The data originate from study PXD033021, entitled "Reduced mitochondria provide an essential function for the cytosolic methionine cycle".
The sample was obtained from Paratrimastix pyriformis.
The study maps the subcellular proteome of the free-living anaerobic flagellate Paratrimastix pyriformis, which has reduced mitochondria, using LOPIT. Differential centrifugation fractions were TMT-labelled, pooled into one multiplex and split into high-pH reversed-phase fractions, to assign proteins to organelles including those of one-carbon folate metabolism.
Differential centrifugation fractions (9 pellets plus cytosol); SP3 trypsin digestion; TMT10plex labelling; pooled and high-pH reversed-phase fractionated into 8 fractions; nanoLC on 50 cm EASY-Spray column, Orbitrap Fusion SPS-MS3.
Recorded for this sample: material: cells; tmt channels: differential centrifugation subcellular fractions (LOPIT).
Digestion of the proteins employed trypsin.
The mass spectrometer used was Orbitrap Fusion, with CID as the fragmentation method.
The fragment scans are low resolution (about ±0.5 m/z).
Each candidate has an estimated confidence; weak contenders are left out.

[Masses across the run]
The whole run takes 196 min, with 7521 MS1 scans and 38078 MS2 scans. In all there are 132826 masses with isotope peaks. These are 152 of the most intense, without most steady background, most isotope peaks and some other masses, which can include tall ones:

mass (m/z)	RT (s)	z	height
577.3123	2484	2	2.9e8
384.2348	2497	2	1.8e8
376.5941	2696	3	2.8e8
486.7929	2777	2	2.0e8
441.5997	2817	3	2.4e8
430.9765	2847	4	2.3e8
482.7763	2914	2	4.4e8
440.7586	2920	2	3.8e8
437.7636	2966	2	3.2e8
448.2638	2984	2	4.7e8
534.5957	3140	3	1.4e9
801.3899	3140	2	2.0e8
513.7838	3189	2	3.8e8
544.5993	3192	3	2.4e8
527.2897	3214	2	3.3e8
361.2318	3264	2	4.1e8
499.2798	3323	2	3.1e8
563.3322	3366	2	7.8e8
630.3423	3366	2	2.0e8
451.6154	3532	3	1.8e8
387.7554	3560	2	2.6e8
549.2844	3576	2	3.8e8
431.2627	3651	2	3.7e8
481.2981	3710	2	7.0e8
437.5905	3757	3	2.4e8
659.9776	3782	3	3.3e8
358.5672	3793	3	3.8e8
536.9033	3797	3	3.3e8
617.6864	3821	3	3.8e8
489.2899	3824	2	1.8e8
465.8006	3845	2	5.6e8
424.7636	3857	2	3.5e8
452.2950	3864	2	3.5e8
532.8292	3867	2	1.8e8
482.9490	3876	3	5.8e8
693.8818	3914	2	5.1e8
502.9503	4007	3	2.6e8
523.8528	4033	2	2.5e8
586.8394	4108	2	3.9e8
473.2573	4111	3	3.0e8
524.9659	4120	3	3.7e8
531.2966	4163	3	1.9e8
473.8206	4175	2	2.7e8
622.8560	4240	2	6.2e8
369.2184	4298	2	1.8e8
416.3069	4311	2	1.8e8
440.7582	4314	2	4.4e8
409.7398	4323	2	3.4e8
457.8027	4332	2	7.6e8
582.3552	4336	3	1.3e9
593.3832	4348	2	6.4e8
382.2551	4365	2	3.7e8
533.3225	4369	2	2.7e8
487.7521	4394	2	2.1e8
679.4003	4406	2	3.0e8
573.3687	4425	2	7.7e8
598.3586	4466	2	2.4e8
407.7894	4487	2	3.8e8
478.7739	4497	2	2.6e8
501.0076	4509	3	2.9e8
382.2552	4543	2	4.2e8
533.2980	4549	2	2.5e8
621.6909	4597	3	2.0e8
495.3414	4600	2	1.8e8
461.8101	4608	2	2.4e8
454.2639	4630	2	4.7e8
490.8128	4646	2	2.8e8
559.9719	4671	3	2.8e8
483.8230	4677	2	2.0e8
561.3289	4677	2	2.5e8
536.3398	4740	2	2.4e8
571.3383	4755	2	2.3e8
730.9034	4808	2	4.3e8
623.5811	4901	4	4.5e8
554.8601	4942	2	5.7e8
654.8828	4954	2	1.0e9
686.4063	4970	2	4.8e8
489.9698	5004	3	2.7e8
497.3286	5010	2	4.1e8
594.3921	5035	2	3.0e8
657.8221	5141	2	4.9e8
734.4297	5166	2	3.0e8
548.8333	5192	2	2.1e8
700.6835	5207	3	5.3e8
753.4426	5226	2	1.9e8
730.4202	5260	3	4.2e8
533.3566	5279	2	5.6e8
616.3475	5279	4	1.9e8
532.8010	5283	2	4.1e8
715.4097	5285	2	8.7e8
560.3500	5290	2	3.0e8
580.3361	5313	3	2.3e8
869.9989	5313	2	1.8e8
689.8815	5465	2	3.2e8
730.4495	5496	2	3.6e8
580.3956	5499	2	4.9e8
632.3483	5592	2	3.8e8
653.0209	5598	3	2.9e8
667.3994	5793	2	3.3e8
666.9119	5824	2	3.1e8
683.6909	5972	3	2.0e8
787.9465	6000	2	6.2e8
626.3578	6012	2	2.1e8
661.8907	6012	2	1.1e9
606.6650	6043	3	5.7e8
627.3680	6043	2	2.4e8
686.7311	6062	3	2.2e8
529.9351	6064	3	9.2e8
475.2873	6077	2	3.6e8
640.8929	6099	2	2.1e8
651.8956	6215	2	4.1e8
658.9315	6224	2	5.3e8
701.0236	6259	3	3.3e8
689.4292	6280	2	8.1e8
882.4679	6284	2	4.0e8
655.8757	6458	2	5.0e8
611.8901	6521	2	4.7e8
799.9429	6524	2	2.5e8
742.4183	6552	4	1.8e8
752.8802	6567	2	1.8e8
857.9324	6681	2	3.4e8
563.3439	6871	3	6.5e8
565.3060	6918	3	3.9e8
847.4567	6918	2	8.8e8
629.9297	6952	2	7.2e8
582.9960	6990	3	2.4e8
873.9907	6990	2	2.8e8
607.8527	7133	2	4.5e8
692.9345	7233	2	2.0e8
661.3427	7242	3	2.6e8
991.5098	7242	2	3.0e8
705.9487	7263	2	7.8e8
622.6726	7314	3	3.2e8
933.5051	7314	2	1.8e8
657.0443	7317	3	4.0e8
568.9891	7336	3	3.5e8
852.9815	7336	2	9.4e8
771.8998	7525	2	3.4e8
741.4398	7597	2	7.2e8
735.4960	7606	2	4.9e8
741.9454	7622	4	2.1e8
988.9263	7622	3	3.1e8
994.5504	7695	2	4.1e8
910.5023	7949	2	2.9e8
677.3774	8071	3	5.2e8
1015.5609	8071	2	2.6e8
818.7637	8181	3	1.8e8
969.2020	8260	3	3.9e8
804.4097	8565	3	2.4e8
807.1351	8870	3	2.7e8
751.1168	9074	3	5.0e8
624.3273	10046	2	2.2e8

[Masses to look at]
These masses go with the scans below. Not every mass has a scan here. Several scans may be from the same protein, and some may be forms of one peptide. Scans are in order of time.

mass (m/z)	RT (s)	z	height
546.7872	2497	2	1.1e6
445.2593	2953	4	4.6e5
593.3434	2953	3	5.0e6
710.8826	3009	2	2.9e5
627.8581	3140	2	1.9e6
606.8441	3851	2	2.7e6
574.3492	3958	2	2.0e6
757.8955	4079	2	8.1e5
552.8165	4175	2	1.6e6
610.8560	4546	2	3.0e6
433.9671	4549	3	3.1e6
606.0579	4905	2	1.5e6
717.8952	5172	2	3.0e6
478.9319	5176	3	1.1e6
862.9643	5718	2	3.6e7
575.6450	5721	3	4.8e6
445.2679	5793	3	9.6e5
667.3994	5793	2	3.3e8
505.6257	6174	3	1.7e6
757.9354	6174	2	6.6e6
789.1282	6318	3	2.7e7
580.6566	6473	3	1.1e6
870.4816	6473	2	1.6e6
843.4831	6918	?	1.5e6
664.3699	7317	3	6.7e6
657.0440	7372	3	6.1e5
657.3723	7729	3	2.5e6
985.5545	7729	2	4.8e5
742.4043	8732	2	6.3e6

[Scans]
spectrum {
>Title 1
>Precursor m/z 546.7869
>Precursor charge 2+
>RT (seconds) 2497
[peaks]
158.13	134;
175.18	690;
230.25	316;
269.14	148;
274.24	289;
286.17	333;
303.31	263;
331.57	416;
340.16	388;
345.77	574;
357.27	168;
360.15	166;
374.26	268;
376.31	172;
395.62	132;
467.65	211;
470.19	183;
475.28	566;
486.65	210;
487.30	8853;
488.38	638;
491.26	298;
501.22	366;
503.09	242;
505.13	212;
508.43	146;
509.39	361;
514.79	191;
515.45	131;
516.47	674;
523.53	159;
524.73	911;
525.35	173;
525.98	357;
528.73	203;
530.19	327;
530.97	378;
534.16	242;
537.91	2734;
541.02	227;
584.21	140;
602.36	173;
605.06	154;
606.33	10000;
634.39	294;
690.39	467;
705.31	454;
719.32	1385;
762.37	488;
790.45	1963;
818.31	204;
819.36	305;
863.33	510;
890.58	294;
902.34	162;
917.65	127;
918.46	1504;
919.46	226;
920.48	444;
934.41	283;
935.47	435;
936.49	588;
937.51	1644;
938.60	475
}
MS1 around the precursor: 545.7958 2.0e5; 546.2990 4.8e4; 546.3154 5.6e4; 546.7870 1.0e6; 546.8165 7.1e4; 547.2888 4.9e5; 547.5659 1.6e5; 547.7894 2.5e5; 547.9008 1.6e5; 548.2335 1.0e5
ID: [TMT6plex]-TC[Carbamidomethyl]DIAQR (confident, 99%)
Source protein: Uridine kinase (PAPYR_9417, A0ABQ8UFN3)
Assignments: 606.33 b3, 487.30 y4, 537.91 precursor-H2O++, 790.45 b5, 918.46 b6, 719.32 b4, 175.18 y1, 488.38 y4 13C, 762.37 y6, 286.17 y2-NH3, 491.26 b2, 374.26 y3, 919.46 b6 13C

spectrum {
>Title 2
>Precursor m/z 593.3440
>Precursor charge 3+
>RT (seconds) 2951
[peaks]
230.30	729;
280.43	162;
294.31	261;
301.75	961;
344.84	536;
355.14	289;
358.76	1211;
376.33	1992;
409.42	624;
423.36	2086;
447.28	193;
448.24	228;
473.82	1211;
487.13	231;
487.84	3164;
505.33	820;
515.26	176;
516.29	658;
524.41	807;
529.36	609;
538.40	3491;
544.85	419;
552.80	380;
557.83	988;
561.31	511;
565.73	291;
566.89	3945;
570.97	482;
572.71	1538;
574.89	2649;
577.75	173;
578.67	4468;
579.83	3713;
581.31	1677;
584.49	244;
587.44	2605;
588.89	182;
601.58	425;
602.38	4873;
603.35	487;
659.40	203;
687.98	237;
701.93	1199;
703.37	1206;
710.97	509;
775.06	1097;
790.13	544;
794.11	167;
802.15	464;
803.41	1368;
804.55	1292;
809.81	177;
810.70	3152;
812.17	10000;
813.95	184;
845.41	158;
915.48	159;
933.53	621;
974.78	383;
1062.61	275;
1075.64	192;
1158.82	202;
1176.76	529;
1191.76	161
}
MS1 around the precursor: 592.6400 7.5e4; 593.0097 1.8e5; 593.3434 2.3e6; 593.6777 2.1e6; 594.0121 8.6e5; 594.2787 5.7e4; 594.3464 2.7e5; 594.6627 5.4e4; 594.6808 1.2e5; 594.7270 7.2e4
ID: [TMT6plex]-K[TMT6plex]EEETTPEK[TMT6plex] (confident, 99%)
Source protein: 40S ribosomal protein S25 (PAPYR_1812, A0ABQ8UUD8)
Assignments: 602.38 y3, 538.40 b5++, 487.84 b4++, 587.44 b1, 423.36 b3++, 376.33 y1, 358.76 b2++, 703.37 y4, 701.93 b8++, 301.75 y3++, 505.33 y2, 933.53 y6, 529.36 b5-H2O++, 1176.76 b6, 603.35 y3 13C, 1062.61 y7, 294.31 b1++, 1075.64 b5

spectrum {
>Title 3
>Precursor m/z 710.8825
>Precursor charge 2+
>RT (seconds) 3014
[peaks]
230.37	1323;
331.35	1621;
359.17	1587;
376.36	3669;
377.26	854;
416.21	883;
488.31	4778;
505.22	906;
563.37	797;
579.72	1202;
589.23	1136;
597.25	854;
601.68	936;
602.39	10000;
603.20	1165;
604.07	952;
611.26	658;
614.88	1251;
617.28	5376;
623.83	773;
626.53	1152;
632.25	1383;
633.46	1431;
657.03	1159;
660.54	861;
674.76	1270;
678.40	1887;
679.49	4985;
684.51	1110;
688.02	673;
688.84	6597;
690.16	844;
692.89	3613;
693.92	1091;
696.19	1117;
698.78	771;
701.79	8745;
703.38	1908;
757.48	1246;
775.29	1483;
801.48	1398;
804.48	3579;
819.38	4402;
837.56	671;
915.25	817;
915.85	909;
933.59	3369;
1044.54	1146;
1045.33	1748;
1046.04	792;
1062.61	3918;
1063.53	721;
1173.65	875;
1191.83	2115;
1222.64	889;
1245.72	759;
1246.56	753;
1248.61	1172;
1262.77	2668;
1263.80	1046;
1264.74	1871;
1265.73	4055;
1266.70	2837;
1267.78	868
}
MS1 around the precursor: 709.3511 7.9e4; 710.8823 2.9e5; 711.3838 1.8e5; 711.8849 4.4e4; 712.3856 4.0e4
Relative to scan 2, this peptide measures about 357.26 Da lighter. Recurring here: scan 2's y1, y2, y3, y4, y6 and y7. Shifted by that mass: scan 2's b6 to 819.38 (b5 here).
ID: [TMT6plex]-EEETTPEK[TMT6plex] (confident, 99%)
Source protein: 40S ribosomal protein S25 (PAPYR_1812, A0ABQ8UUD8)
Assignments: 602.39 y3, 701.79 precursor-H2O++, 617.28 b3, 488.31 b2, 819.38 b5, 1062.61 y7, 376.36 y1, 804.48 y5, 933.59 y6, 703.38 y4, 331.35 a1, 359.17 b1, 801.48 b5-H2O, 603.20 y3 13C, 1044.54 y7-H2O, 589.23 a3, 505.22 y2, 377.26 y1 13C, 1063.53 y7 13C

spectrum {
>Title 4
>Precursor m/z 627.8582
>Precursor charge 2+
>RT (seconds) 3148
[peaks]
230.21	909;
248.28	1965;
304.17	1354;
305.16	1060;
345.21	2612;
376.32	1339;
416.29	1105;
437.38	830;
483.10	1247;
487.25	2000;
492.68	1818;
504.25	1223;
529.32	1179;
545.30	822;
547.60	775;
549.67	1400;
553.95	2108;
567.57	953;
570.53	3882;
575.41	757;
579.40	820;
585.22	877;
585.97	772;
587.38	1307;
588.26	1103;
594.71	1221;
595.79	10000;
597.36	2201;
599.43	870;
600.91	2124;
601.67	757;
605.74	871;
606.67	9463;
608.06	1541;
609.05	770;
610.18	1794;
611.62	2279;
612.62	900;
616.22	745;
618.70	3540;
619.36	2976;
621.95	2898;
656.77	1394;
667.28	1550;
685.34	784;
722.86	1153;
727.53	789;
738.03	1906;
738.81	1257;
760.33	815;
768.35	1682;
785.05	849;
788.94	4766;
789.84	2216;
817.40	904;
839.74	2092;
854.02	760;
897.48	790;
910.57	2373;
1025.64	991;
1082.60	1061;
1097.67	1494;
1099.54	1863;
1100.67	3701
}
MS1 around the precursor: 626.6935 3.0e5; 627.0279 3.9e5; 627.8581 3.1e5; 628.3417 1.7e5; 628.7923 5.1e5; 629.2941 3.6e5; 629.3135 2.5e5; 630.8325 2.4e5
ID: [TMT6plex]-DAATYQK[TMT6plex] (confident, 99%)
Source protein: 40S ribosomal protein S25 (PAPYR_1812, A0ABQ8UUD8)
Assignments: 618.70 precursor-H2O++, 345.21 b1, 910.57 y6, 487.25 b3, 768.35 y4, 667.28 y3, 376.32 y1, 504.25 y2, 416.29 b2

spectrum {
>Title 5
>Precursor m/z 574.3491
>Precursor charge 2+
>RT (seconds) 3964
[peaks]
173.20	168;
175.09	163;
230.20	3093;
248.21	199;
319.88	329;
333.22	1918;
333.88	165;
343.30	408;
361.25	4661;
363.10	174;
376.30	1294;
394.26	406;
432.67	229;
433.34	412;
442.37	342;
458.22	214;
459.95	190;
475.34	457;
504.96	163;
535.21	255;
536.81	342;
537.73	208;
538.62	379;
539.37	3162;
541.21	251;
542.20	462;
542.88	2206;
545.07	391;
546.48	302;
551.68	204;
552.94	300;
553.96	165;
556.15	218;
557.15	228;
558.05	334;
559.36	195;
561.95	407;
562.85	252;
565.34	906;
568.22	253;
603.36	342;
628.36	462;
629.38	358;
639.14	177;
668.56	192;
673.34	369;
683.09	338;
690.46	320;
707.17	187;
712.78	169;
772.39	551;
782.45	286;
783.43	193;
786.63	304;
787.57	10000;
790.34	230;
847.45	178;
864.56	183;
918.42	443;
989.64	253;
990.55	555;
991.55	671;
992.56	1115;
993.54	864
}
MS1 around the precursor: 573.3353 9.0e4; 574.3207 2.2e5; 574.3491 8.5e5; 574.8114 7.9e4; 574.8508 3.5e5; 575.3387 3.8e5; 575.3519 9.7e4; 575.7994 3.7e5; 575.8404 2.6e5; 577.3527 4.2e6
ID: [TMT6plex]-MPSGAVK[TMT6plex] (confident, 99%)
Source protein: Uridine kinase (PAPYR_9417, A0ABQ8UFN3)
Assignments: 787.57 y6, 361.25 b1, 333.22 a1, 376.30 y1, 565.34 precursor-H2O++, 772.39 b6, 475.34 y2, 394.26 y6++, 673.34 b5, 603.36 y4, 690.46 y5, 546.48 y3, 458.22 b2

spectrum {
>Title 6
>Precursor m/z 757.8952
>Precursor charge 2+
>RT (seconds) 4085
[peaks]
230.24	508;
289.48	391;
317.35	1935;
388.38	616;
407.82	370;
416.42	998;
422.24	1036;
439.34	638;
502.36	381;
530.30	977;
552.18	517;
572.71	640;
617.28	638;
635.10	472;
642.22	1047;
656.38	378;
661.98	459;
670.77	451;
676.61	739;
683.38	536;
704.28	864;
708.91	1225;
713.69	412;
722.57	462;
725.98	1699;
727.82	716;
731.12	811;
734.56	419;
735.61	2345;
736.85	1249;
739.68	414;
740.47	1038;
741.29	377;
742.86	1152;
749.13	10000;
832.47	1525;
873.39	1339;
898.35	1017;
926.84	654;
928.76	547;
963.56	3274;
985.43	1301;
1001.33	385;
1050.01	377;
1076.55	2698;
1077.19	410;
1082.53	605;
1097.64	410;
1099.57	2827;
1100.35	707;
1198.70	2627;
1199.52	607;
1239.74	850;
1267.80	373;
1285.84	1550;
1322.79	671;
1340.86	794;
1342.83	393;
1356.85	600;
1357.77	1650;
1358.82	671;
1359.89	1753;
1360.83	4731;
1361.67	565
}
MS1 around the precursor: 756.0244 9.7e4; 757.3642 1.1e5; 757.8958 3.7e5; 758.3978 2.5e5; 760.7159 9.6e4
ID: [TMT6plex]-SVNSSQMIYTR (confident, 99%)
Source protein: 40S ribosomal protein S25 (PAPYR_1812, A0ABQ8UUD8)
Assignments: 749.13 precursor-H2O++, 963.56 b7, 1099.57 y9, 1076.55 b8, 1198.70 y10, 317.35 b1, 832.47 b6, 985.43 y8, 422.24 y3-NH3, 898.35 y7, 416.42 b2, 530.30 b3, 704.28 b5, 1239.74 b9, 1340.86 b10, 1322.79 b10-H2O, 617.28 b4, 439.34 y3, 388.38 a2, 1199.52 y10 13C, 1082.53 y9-NH3, 683.38 y5, 552.18 y4, 502.36 a3

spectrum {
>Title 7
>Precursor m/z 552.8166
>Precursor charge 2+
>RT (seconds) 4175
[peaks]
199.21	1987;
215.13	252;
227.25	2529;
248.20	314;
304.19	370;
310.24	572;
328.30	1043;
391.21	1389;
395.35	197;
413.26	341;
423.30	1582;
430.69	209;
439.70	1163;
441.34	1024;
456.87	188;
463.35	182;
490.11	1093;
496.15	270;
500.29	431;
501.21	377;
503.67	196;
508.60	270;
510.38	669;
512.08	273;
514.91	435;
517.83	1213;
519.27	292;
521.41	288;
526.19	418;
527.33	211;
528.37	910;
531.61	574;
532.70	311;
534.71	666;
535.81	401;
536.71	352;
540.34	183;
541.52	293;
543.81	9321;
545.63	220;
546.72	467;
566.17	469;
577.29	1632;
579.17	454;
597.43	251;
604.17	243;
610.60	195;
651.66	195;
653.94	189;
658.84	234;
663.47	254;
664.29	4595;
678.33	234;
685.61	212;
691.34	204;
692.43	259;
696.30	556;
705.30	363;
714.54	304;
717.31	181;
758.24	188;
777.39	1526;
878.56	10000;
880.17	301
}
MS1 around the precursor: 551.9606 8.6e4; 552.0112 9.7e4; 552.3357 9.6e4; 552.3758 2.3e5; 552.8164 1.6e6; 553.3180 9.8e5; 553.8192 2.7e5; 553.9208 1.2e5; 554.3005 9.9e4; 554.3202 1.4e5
ID: LITISSVSER (confident, 99%)
Source protein: 40S ribosomal protein S25 (PAPYR_1812, A0ABQ8UUD8)
Assignments: 878.56 y8, 543.81 precursor-H2O++, 664.29 y6, 227.25 b2, 199.21 a2, 577.29 y5, 423.30 b4-H2O, 777.39 y7, 391.21 y3, 439.70 y8++, 490.11 y4, 328.30 b3, 441.34 b4, 528.37 b5, 510.38 b5-H2O, 310.24 b3-H2O, 304.19 y2, 413.26 a4, 714.54 b7, 597.43 b6-H2O

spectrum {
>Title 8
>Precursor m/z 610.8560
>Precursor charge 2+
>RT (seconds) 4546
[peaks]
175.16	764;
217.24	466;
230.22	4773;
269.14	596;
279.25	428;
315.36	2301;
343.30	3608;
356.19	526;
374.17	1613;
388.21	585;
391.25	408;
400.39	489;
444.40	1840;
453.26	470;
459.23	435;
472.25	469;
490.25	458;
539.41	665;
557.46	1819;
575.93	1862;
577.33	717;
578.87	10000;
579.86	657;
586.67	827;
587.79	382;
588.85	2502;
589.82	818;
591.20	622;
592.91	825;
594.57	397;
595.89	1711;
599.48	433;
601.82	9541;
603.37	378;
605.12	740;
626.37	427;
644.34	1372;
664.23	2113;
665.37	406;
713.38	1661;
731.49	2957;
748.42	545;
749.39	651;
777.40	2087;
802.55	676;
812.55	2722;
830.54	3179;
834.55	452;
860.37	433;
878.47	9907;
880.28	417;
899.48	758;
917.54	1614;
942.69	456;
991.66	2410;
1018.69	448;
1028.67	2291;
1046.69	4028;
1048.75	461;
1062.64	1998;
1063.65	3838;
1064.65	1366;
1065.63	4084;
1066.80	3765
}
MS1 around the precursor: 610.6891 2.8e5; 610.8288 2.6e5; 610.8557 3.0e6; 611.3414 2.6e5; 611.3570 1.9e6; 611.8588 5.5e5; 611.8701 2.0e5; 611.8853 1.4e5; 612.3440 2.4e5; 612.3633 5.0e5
Compared with scan 7, this peptide measures about 116.08 Da heavier. Shared peaks include scan 7's y3, y4, y5, y6, y7 and y8. Moved by the same mass: scan 7's b2 to 343.30 (b1 here), b3 to 444.40 (b2 here), b4 to 557.46 (b3 here), b5 to 644.34 (b4 here), b7 to 830.54 (b6 here).
ID: [TMT6plex]-ITISSVSER (confident, 99%)
Source protein: 40S ribosomal protein S25 (PAPYR_1812, A0ABQ8UUD8)
Assignments: 878.47 y8, 601.82 precursor-H2O++, 1046.69 b8, 343.30 b1, 830.54 b6, 731.49 b5, 812.55 b6-H2O, 315.36 a1, 1028.67 b8-H2O, 664.23 y6, 777.40 y7, 444.40 b2, 557.46 b3, 713.38 b5-H2O, 917.54 b7, 374.17 y3-NH3, 644.34 b4, 175.16 y1, 899.48 b7-H2O, 577.33 y5, 802.55 a6, 539.41 b3-H2O, 472.25 y4-H2O, 490.25 y4, 1018.69 a8, 626.37 b4-H2O, 391.25 y3, 665.37 y6 13C

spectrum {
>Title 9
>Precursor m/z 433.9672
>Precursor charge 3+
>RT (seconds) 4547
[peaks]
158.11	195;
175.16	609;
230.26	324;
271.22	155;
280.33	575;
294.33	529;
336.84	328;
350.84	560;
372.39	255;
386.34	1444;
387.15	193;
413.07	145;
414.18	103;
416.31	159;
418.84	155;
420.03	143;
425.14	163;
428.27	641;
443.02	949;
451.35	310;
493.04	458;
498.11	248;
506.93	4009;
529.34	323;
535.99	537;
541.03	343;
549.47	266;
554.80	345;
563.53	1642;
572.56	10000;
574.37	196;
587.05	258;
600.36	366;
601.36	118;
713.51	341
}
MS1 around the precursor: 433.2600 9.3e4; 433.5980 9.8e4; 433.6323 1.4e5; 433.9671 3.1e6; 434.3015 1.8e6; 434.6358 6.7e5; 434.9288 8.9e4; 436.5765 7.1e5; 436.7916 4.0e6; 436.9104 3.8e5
ID: [TMT6plex]-K[TMT6plex]LAIQLR (confident, 99%)
Source protein: Uridine kinase (PAPYR_9417, A0ABQ8UFN3)
Assignments: 506.93 b5++, 563.53 b6++, 386.34 b3++, 443.02 b4++, 175.16 y1, 350.84 b2++, 294.33 b1++, 600.36 y5, 713.51 y6, 529.34 y4, 601.36 y5 13C

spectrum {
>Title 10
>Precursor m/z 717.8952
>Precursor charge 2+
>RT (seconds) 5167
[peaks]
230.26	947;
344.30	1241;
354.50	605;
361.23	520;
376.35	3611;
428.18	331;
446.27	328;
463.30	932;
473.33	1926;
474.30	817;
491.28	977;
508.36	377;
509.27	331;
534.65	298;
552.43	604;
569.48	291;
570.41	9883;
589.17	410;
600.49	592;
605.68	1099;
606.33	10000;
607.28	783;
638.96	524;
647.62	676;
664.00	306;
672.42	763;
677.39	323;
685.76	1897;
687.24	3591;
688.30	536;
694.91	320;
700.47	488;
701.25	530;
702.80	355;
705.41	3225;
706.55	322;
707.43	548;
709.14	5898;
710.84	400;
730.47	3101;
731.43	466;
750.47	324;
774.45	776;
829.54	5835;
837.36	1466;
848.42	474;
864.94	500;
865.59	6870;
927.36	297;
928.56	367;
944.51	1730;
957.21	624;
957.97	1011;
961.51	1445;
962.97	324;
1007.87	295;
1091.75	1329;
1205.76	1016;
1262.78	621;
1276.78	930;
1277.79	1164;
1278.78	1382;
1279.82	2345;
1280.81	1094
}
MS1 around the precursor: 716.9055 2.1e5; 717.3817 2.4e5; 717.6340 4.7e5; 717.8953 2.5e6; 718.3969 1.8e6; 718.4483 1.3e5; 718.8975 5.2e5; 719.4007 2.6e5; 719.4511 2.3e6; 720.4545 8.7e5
ID: [TMT6plex]-NFDVC[Carbamidomethyl]PPK[TMT6plex] (confident, 99%)
Source protein: Uridine kinase (PAPYR_9417, A0ABQ8UFN3)
Assignments: 606.33 b3, 570.41 y3, 865.59 b5, 709.14 precursor-H2O++, 829.54 y5, 376.35 y1, 705.41 b4, 730.47 y4, 473.33 y2 or b2-H2O, 944.51 y6, 1091.75 y7, 344.30 b1, 491.28 b2, 463.30 a2, 607.28 b3 13C, 552.43 y3-H2O, 848.42 b5-NH3, 731.43 y4 13C, 677.39 a4, 706.55 b4 13C

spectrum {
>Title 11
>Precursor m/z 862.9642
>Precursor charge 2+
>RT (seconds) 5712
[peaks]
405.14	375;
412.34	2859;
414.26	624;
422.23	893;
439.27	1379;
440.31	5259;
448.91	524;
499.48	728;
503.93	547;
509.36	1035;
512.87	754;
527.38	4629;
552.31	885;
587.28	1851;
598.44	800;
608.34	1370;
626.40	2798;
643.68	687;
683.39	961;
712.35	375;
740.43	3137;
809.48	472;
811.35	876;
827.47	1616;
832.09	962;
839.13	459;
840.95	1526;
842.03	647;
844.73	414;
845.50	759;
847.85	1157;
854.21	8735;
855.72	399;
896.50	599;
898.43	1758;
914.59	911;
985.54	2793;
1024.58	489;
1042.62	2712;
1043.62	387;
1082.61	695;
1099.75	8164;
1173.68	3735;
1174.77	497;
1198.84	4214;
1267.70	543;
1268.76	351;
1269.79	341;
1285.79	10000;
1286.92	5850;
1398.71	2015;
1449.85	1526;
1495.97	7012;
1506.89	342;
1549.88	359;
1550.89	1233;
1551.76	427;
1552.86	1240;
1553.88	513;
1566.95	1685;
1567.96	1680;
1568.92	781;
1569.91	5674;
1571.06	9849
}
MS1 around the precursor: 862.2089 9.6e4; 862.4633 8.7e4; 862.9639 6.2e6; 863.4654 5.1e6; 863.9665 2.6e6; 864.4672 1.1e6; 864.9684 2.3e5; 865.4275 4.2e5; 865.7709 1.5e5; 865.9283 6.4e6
Against scan 6, the neutral mass is about 210.14 Da heavier. Shared peaks include that scan's y3, y4, y5, y7, y8, y9 and y10. Moved by the same mass: scan 6's b1 to 527.38 (b3 here), b2 to 626.40 (b4 here), b3 to 740.43 (b5 here), b4 to 827.47 (b6 here), b5 to 914.59 (b7 here).
ID: [TMT6plex]-PISVNSSQMIYTR (confident, 99%)
Source protein: 40S ribosomal protein S25 (PAPYR_1812, A0ABQ8UUD8)
Assignments: 1285.79 y11, 854.21 precursor-H2O++, 1099.75 y9, 1286.92 y11 13C, 440.31 b2, 527.38 b3, 1198.84 y10, 1173.68 b9, 740.43 b5, 412.34 a2, 626.40 b4, 985.54 y8, 1042.62 b8, 1398.71 y12, 898.43 y7, 827.47 b6, 1449.85 b11, 439.27 y3, 608.34 b4-H2O, 1550.89 b12, 509.36 b3-H2O, 683.39 y5, 914.59 b7, 422.23 y3-NH3 or b2-H2O, 552.31 y4, 811.35 y6, 598.44 a4, 499.48 a3, 1082.61 y9-NH3, 896.50 b7-H2O, 1267.70 y11-H2O, 1174.77 b9 13C, 1024.58 b8-H2O, 809.48 b6-H2O, 1551.76 b12 13C, 1043.62 b8 13C

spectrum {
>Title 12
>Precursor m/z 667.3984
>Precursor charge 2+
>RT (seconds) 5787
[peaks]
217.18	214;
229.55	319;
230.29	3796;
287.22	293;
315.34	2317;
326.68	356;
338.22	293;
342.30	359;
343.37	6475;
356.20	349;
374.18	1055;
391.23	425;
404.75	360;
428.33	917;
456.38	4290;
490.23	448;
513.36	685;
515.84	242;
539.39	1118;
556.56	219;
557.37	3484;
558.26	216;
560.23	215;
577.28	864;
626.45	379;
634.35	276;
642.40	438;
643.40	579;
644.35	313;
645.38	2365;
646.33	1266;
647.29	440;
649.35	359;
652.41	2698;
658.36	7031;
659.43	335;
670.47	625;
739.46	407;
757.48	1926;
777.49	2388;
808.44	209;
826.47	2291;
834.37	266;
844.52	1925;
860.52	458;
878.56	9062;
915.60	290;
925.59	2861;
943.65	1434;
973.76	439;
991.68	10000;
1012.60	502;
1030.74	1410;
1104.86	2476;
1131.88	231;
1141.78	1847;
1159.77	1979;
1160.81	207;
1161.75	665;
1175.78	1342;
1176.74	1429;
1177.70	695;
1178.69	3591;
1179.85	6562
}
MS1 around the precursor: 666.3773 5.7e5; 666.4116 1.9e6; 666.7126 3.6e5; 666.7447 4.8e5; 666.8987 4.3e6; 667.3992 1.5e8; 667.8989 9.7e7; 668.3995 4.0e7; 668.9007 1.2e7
Compared with scan 7, this peptide measures about 229.16 Da heavier. Shared peaks include that scan's y3, y4, y5, y7 and y8. Shifted by that mass: scan 7's b2 to 456.38, b3 to 557.37, b4 to 670.47, b5 to 757.48, b7 to 943.65.
ID: [TMT6plex]-LITISSVSER (confident, 99%)
Source protein: 40S ribosomal protein S25 (PAPYR_1812, A0ABQ8UUD8)
Assignments: 991.68 y9, 878.56 y8, 658.36 precursor-H2O++, 343.37 b1, 456.38 b2, 557.37 b3, 925.59 b7-H2O, 652.41 b4-H2O, 777.49 y7, 315.34 a1, 1159.77 b9, 757.48 b5, 844.52 b6, 1141.78 b9-H2O, 943.65 b7, 1030.74 b8, 539.39 b3-H2O, 374.18 y3-NH3, 428.33 a2, 577.28 y5, 670.47 b4, 1012.60 b8-H2O, 860.52 y8-H2O, 490.23 y4, 391.23 y3, 287.22 y2-NH3, 558.26 b3 13C, 1160.81 b9 13C

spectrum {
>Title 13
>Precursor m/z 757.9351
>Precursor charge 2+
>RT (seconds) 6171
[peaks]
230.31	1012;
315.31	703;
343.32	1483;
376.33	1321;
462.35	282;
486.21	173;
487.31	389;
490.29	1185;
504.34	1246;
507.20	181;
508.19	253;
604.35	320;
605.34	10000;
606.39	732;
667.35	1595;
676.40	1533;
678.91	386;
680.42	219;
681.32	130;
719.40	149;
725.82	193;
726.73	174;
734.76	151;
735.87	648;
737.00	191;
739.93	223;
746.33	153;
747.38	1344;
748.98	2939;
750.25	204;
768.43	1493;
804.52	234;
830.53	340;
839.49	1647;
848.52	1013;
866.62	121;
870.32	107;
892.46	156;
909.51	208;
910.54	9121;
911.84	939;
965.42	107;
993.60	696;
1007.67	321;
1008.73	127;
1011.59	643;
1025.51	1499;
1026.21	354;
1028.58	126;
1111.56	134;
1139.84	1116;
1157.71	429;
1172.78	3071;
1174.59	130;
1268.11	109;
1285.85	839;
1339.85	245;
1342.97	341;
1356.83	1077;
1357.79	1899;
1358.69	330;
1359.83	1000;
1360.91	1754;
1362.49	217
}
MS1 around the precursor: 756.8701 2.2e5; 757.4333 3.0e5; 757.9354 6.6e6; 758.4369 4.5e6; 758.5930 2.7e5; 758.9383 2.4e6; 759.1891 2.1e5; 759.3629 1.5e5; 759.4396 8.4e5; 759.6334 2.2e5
Compared with scan 4, the neutral mass is about 260.15 Da heavier. Recurring here: scan 4's y1, y2, y3, y4 and y6. Shifted by that mass: that scan's b1 to 605.34 (b3 here), b2 to 676.40 (b4 here), b3 to 747.38 (b5 here).
ID: [TMT6plex]-LFDAATYQK[TMT6plex] (confident, 99%)
Source protein: 40S ribosomal protein S25 (PAPYR_1812, A0ABQ8UUD8)
Assignments: 605.34 b3, 910.54 y6, 1172.78 y8, 748.98 precursor-H2O++, 839.49 y5, 667.35 y3, 676.40 b4, 1025.51 y7, 768.43 y4, 343.32 b1, 747.38 b5, 376.33 y1, 504.34 y2, 490.29 b2, 848.52 b6, 606.39 b3 13C, 315.31 a1, 993.60 b7-H2O, 1011.59 b7, 487.31 y2-NH3, 830.53 b6-H2O, 1007.67 y7-H2O, 462.35 a2, 1008.73 y7-H2O 13C

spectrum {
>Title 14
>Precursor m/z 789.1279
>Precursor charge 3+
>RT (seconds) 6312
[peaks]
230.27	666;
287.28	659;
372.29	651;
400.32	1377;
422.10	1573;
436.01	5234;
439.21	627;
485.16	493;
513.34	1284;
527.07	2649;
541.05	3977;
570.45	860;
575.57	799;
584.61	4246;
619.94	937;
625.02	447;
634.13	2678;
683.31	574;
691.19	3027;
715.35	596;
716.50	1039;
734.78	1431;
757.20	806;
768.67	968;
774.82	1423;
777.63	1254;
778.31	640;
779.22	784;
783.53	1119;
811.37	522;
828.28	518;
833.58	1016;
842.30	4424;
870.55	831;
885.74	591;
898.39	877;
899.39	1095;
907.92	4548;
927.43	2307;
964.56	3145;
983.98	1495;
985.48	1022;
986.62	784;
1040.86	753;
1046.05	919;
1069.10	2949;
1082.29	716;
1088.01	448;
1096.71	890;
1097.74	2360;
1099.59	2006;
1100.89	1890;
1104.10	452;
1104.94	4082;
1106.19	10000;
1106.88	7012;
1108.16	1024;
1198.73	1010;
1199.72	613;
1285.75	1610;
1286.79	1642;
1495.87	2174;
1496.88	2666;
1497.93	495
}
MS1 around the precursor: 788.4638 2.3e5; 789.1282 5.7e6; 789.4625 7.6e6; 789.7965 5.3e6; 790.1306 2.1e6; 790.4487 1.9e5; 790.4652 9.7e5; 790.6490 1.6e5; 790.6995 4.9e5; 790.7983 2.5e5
Against scan 11, the neutral mass is about 640.45 Da heavier. The peaks in common include that scan's y3, y5, y6, y7, y8, y9, y10 and y11.
ID: [TMT6plex]-GLIK[TMT6plex]PISVNSSQMIYTR (confident, 99%)
Source protein: 40S ribosomal protein S25 (PAPYR_1812, A0ABQ8UUD8)
Assignments: 436.01 b4++, 907.92 b13++, 842.30 b12++, 584.61 b7++, 541.05 b6++, 964.56 b14++, 691.19 b9++, 634.13 b8++, 927.43 y14++, 1495.87 y13, 1099.59 y9, 1285.75 y11, 983.98 y15++, 734.78 b10++, 400.32 b2, 513.34 b3, 783.53 precursor-H2O+++, 985.48 y8, 1198.73 y10, 1046.05 b15++, 898.39 y7, 870.55 b4, 986.62 y8 13C, 287.28 b1, 372.29 a2, 778.31 b11++, 439.21 y3, 1199.72 y10 13C, 683.31 y5, 811.37 y6, 625.02 b8-H2O++

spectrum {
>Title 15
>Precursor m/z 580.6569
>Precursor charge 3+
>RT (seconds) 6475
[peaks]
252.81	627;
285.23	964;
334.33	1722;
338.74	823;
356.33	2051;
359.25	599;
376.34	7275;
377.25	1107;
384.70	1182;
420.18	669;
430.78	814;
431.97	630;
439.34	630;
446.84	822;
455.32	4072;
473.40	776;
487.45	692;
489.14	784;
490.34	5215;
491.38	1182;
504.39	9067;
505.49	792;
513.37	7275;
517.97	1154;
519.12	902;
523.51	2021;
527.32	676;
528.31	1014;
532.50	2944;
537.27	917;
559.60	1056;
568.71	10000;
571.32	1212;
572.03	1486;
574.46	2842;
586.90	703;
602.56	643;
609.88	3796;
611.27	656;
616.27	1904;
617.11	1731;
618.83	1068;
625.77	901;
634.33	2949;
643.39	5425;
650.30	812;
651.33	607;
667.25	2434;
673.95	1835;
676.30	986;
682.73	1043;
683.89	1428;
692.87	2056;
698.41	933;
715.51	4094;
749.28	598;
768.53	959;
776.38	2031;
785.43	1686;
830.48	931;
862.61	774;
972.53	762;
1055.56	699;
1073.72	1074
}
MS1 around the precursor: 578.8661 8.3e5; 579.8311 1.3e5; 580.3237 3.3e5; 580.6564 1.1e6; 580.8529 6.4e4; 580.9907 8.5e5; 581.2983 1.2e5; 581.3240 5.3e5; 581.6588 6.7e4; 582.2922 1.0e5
Compared with scan 13, this peptide measures about 225.09 Da heavier. Recurring here: scan 13's y1, y2 and y4. Shifted by that mass: scan 13's b2 to 715.51 (b7 here), b3 to 830.48 (b8 here), b5 to 972.53 (b10 here), b6 to 1073.72 (b11 here).
ID: AVNAVLFDAATYQK[TMT6plex] (confident, 99%)
Source protein: 40S ribosomal protein S25 (PAPYR_1812, A0ABQ8UUD8)
Assignments: 504.39 y2, 376.34 y1, 513.37 y7++, 643.39 y9++, 715.51 b7, 455.32 b5, 609.88 b12-H2O++, 692.87 y10++, 356.33 b4, 673.95 b13-H2O++, 334.33 y3++, 785.43 y12++, 377.25 y1 13C, 1073.72 b11, 618.83 b12++, 528.31 b11-H2O++, 285.23 b3, 768.53 y4, 830.48 b8, 537.27 b11++, 505.49 y2 13C, 972.53 b10, 586.90 y8++, 1055.56 b11-H2O, 252.81 y2++, 359.25 y1-NH3

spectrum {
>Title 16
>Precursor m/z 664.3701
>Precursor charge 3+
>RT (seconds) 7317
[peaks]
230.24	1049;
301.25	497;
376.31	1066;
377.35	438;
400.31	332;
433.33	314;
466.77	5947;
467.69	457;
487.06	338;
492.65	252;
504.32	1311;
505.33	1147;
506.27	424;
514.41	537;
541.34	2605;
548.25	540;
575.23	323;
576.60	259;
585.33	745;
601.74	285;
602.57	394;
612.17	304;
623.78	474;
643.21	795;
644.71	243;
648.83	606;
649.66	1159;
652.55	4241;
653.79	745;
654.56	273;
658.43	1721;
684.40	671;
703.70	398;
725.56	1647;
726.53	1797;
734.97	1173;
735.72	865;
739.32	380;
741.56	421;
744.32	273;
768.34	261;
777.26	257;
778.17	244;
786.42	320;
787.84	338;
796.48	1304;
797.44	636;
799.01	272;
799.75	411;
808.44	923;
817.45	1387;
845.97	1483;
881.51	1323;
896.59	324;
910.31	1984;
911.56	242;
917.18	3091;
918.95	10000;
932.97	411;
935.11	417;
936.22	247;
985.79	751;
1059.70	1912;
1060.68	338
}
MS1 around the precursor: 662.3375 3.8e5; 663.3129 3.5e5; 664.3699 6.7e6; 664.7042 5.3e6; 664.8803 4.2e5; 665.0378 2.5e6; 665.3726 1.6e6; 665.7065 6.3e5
ID: unknown

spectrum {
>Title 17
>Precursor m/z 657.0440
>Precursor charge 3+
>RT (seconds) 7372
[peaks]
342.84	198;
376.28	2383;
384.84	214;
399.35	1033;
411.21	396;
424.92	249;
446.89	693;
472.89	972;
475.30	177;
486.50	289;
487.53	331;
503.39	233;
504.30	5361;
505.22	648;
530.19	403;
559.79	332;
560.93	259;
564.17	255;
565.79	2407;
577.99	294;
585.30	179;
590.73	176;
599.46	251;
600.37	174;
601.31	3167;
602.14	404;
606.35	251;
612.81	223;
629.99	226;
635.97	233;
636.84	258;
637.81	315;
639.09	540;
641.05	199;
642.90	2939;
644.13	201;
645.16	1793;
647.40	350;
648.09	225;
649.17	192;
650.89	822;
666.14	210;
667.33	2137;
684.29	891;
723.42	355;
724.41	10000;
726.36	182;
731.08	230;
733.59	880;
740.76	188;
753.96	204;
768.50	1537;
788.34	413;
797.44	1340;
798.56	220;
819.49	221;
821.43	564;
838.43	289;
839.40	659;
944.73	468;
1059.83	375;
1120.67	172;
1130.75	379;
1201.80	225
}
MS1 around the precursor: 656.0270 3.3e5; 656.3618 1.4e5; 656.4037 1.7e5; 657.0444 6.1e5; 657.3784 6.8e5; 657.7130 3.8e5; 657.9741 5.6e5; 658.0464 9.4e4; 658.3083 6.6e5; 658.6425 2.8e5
Relative to scan 15, the neutral mass is about 229.16 Da heavier. Shared peaks include that scan's y1, y2 and y4. Moved by the same mass, divided by the ion's charge: scan 15's b4 to 585.30, b5 to 684.29, b12++ to 733.59.
ID: [TMT6plex]-AVNAVLFDAATYQK[TMT6plex] (confident, 99%)
Source protein: 40S ribosomal protein S25 (PAPYR_1812, A0ABQ8UUD8)
Assignments: 724.41 b12-H2O++, 504.30 y2, 601.31 b10++, 642.90 b11-H2O++, 565.79 b9++, 376.28 y1, 667.33 y3, 768.50 y4, 797.44 b6, 399.35 b6++, 472.89 b7++, 684.29 b5, 733.59 b12++, 839.40 y5, 505.22 y2 13C, 821.43 y5-H2O, 788.34 b13-H2O++, 798.56 b6 13C, 585.30 b4

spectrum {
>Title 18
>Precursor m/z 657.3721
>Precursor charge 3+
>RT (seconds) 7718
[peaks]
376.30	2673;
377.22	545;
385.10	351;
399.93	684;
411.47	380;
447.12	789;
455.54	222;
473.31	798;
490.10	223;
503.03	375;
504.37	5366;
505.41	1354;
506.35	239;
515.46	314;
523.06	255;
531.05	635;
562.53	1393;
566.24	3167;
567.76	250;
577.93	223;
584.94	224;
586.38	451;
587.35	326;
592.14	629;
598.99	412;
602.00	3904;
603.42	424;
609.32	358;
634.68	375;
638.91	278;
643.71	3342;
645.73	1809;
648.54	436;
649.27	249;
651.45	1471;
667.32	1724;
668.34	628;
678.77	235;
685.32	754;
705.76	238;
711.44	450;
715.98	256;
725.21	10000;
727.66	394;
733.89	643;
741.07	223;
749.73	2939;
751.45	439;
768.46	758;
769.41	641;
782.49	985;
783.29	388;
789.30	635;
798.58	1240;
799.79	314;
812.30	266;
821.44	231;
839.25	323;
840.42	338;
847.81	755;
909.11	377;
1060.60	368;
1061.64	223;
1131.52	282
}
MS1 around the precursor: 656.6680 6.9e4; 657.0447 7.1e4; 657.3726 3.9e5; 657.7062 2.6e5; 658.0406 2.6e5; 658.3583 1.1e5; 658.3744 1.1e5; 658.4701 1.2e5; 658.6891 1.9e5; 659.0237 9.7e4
Relative to scan 17, the neutral mass is about 0.98 Da heavier. The peaks in common include scan 17's b9++, y1, y2, y3 and y4.
ID: [TMT6plex]-AVN[Deamidated]AVLFDAATYQK[TMT6plex] (probable, 95%)
Source protein: 40S ribosomal protein S25 (PAPYR_1812, A0ABQ8UUD8)
Assignments: 725.21 b12-H2O++, 504.37 y2, 602.00 b10++, 643.71 y9++, 566.24 b9++, 376.30 y1, 667.32 y3, 651.45 precursor-H2O+++, 505.41 y2 13C, 798.58 b6, 768.46 y4, 685.32 b5, 377.22 y1 13C, 586.38 b4, 1060.60 b8, 515.46 b3, 1131.52 b9, 821.44 y5-H2O, 1061.64 b8 13C

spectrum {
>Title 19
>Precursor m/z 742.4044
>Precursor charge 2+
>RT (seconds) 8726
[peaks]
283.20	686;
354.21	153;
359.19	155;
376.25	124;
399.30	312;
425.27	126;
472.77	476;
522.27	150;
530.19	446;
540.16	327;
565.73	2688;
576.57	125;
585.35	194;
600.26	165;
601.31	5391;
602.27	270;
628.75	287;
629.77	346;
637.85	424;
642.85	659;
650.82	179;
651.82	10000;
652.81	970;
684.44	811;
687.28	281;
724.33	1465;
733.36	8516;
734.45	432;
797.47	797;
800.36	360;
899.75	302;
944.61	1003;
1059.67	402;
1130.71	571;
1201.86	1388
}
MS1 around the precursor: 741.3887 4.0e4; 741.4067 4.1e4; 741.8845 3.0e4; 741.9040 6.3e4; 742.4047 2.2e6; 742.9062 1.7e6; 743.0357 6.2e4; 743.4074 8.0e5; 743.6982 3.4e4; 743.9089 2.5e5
Relative to scan 17, the neutral mass is about 485.32 Da lighter. The peaks in common include scan 17's b4, b5 and b6. Shifted by that mass: that scan's y4 to 283.20 (y2 here), y5 to 354.21 (y3 here).
ID: [TMT6plex]-AVNAVLFDAATY (confident, 99%)
Source protein: 40S ribosomal protein S25 (PAPYR_1812, A0ABQ8UUD8)
Assignments: 733.36 precursor-H2O++, 1201.86 b10, 944.61 b7, 684.44 b5, 797.47 b6, 283.20 y2, 1130.71 b9, 1059.67 b8, 800.36 y7, 540.16 y5, 687.28 y6, 585.35 b4, 354.21 y3, 425.27 y4

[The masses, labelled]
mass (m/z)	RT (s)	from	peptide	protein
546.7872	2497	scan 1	[TMT6plex]-TC[Carbamidomethyl]DIAQR	Uridine kinase (A0ABQ8UFN3)
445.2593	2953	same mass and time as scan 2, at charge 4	[TMT6plex]-K[TMT6plex]EEETTPEK[TMT6plex]	40S ribosomal protein S25 (A0ABQ8UUD8)
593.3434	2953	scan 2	[TMT6plex]-K[TMT6plex]EEETTPEK[TMT6plex]	40S ribosomal protein S25 (A0ABQ8UUD8)
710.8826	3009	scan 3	[TMT6plex]-EEETTPEK[TMT6plex]	40S ribosomal protein S25 (A0ABQ8UUD8)
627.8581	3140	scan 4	[TMT6plex]-DAATYQK[TMT6plex]	40S ribosomal protein S25 (A0ABQ8UUD8)
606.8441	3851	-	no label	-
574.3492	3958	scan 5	[TMT6plex]-MPSGAVK[TMT6plex]	Uridine kinase (A0ABQ8UFN3)
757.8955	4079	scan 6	[TMT6plex]-SVNSSQMIYTR	40S ribosomal protein S25 (A0ABQ8UUD8)
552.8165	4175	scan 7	LITISSVSER	40S ribosomal protein S25 (A0ABQ8UUD8)
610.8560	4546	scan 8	[TMT6plex]-ITISSVSER	40S ribosomal protein S25 (A0ABQ8UUD8)
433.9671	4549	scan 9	[TMT6plex]-K[TMT6plex]LAIQLR	Uridine kinase (A0ABQ8UFN3)
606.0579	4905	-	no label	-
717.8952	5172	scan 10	[TMT6plex]-NFDVC[Carbamidomethyl]PPK[TMT6plex]	Uridine kinase (A0ABQ8UFN3)
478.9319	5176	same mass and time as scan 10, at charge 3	[TMT6plex]-NFDVC[Carbamidomethyl]PPK[TMT6plex]	Uridine kinase (A0ABQ8UFN3)
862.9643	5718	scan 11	[TMT6plex]-PISVNSSQMIYTR	40S ribosomal protein S25 (A0ABQ8UUD8)
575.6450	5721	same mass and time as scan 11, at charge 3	[TMT6plex]-PISVNSSQMIYTR	40S ribosomal protein S25 (A0ABQ8UUD8)
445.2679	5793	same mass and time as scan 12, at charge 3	[TMT6plex]-LITISSVSER	40S ribosomal protein S25 (A0ABQ8UUD8)
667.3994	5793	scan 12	[TMT6plex]-LITISSVSER	40S ribosomal protein S25 (A0ABQ8UUD8)
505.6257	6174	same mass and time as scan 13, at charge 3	[TMT6plex]-LFDAATYQK[TMT6plex]	40S ribosomal protein S25 (A0ABQ8UUD8)
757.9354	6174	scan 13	[TMT6plex]-LFDAATYQK[TMT6plex]	40S ribosomal protein S25 (A0ABQ8UUD8)
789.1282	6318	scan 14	[TMT6plex]-GLIK[TMT6plex]PISVNSSQMIYTR	40S ribosomal protein S25 (A0ABQ8UUD8)
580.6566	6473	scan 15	AVNAVLFDAATYQK[TMT6plex]	40S ribosomal protein S25 (A0ABQ8UUD8)
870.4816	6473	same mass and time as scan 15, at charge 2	AVNAVLFDAATYQK[TMT6plex]	40S ribosomal protein S25 (A0ABQ8UUD8)
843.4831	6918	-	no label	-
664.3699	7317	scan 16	no label	-
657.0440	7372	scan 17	[TMT6plex]-AVNAVLFDAATYQK[TMT6plex]	40S ribosomal protein S25 (A0ABQ8UUD8)
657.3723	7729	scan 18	[TMT6plex]-AVN[Deamidated]AVLFDAATYQK[TMT6plex]	40S ribosomal protein S25 (A0ABQ8UUD8)
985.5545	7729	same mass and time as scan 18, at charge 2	[TMT6plex]-AVN[Deamidated]AVLFDAATYQK[TMT6plex]	40S ribosomal protein S25 (A0ABQ8UUD8)
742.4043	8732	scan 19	[TMT6plex]-AVNAVLFDAATY	40S ribosomal protein S25 (A0ABQ8UUD8)

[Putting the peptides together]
- Scans 1, 5, 9 and 10: 4 peptides of Uridine kinase (PAPYR_9417, A0ABQ8UFN3). These scans cover residues 33-39, 303-309, 335-341 and 554-561 of its 615 residues.
- Scans 2, 3, 4, 6, 7, 8, 11, 12, 13, 14, 15, 17, 18 and 19: 11 peptides of 40S ribosomal protein S25 (PAPYR_1812, A0ABQ8UUD8). These scans cover residues 31-44, 54-63, 82-98 and 102-110 of its 112 residues.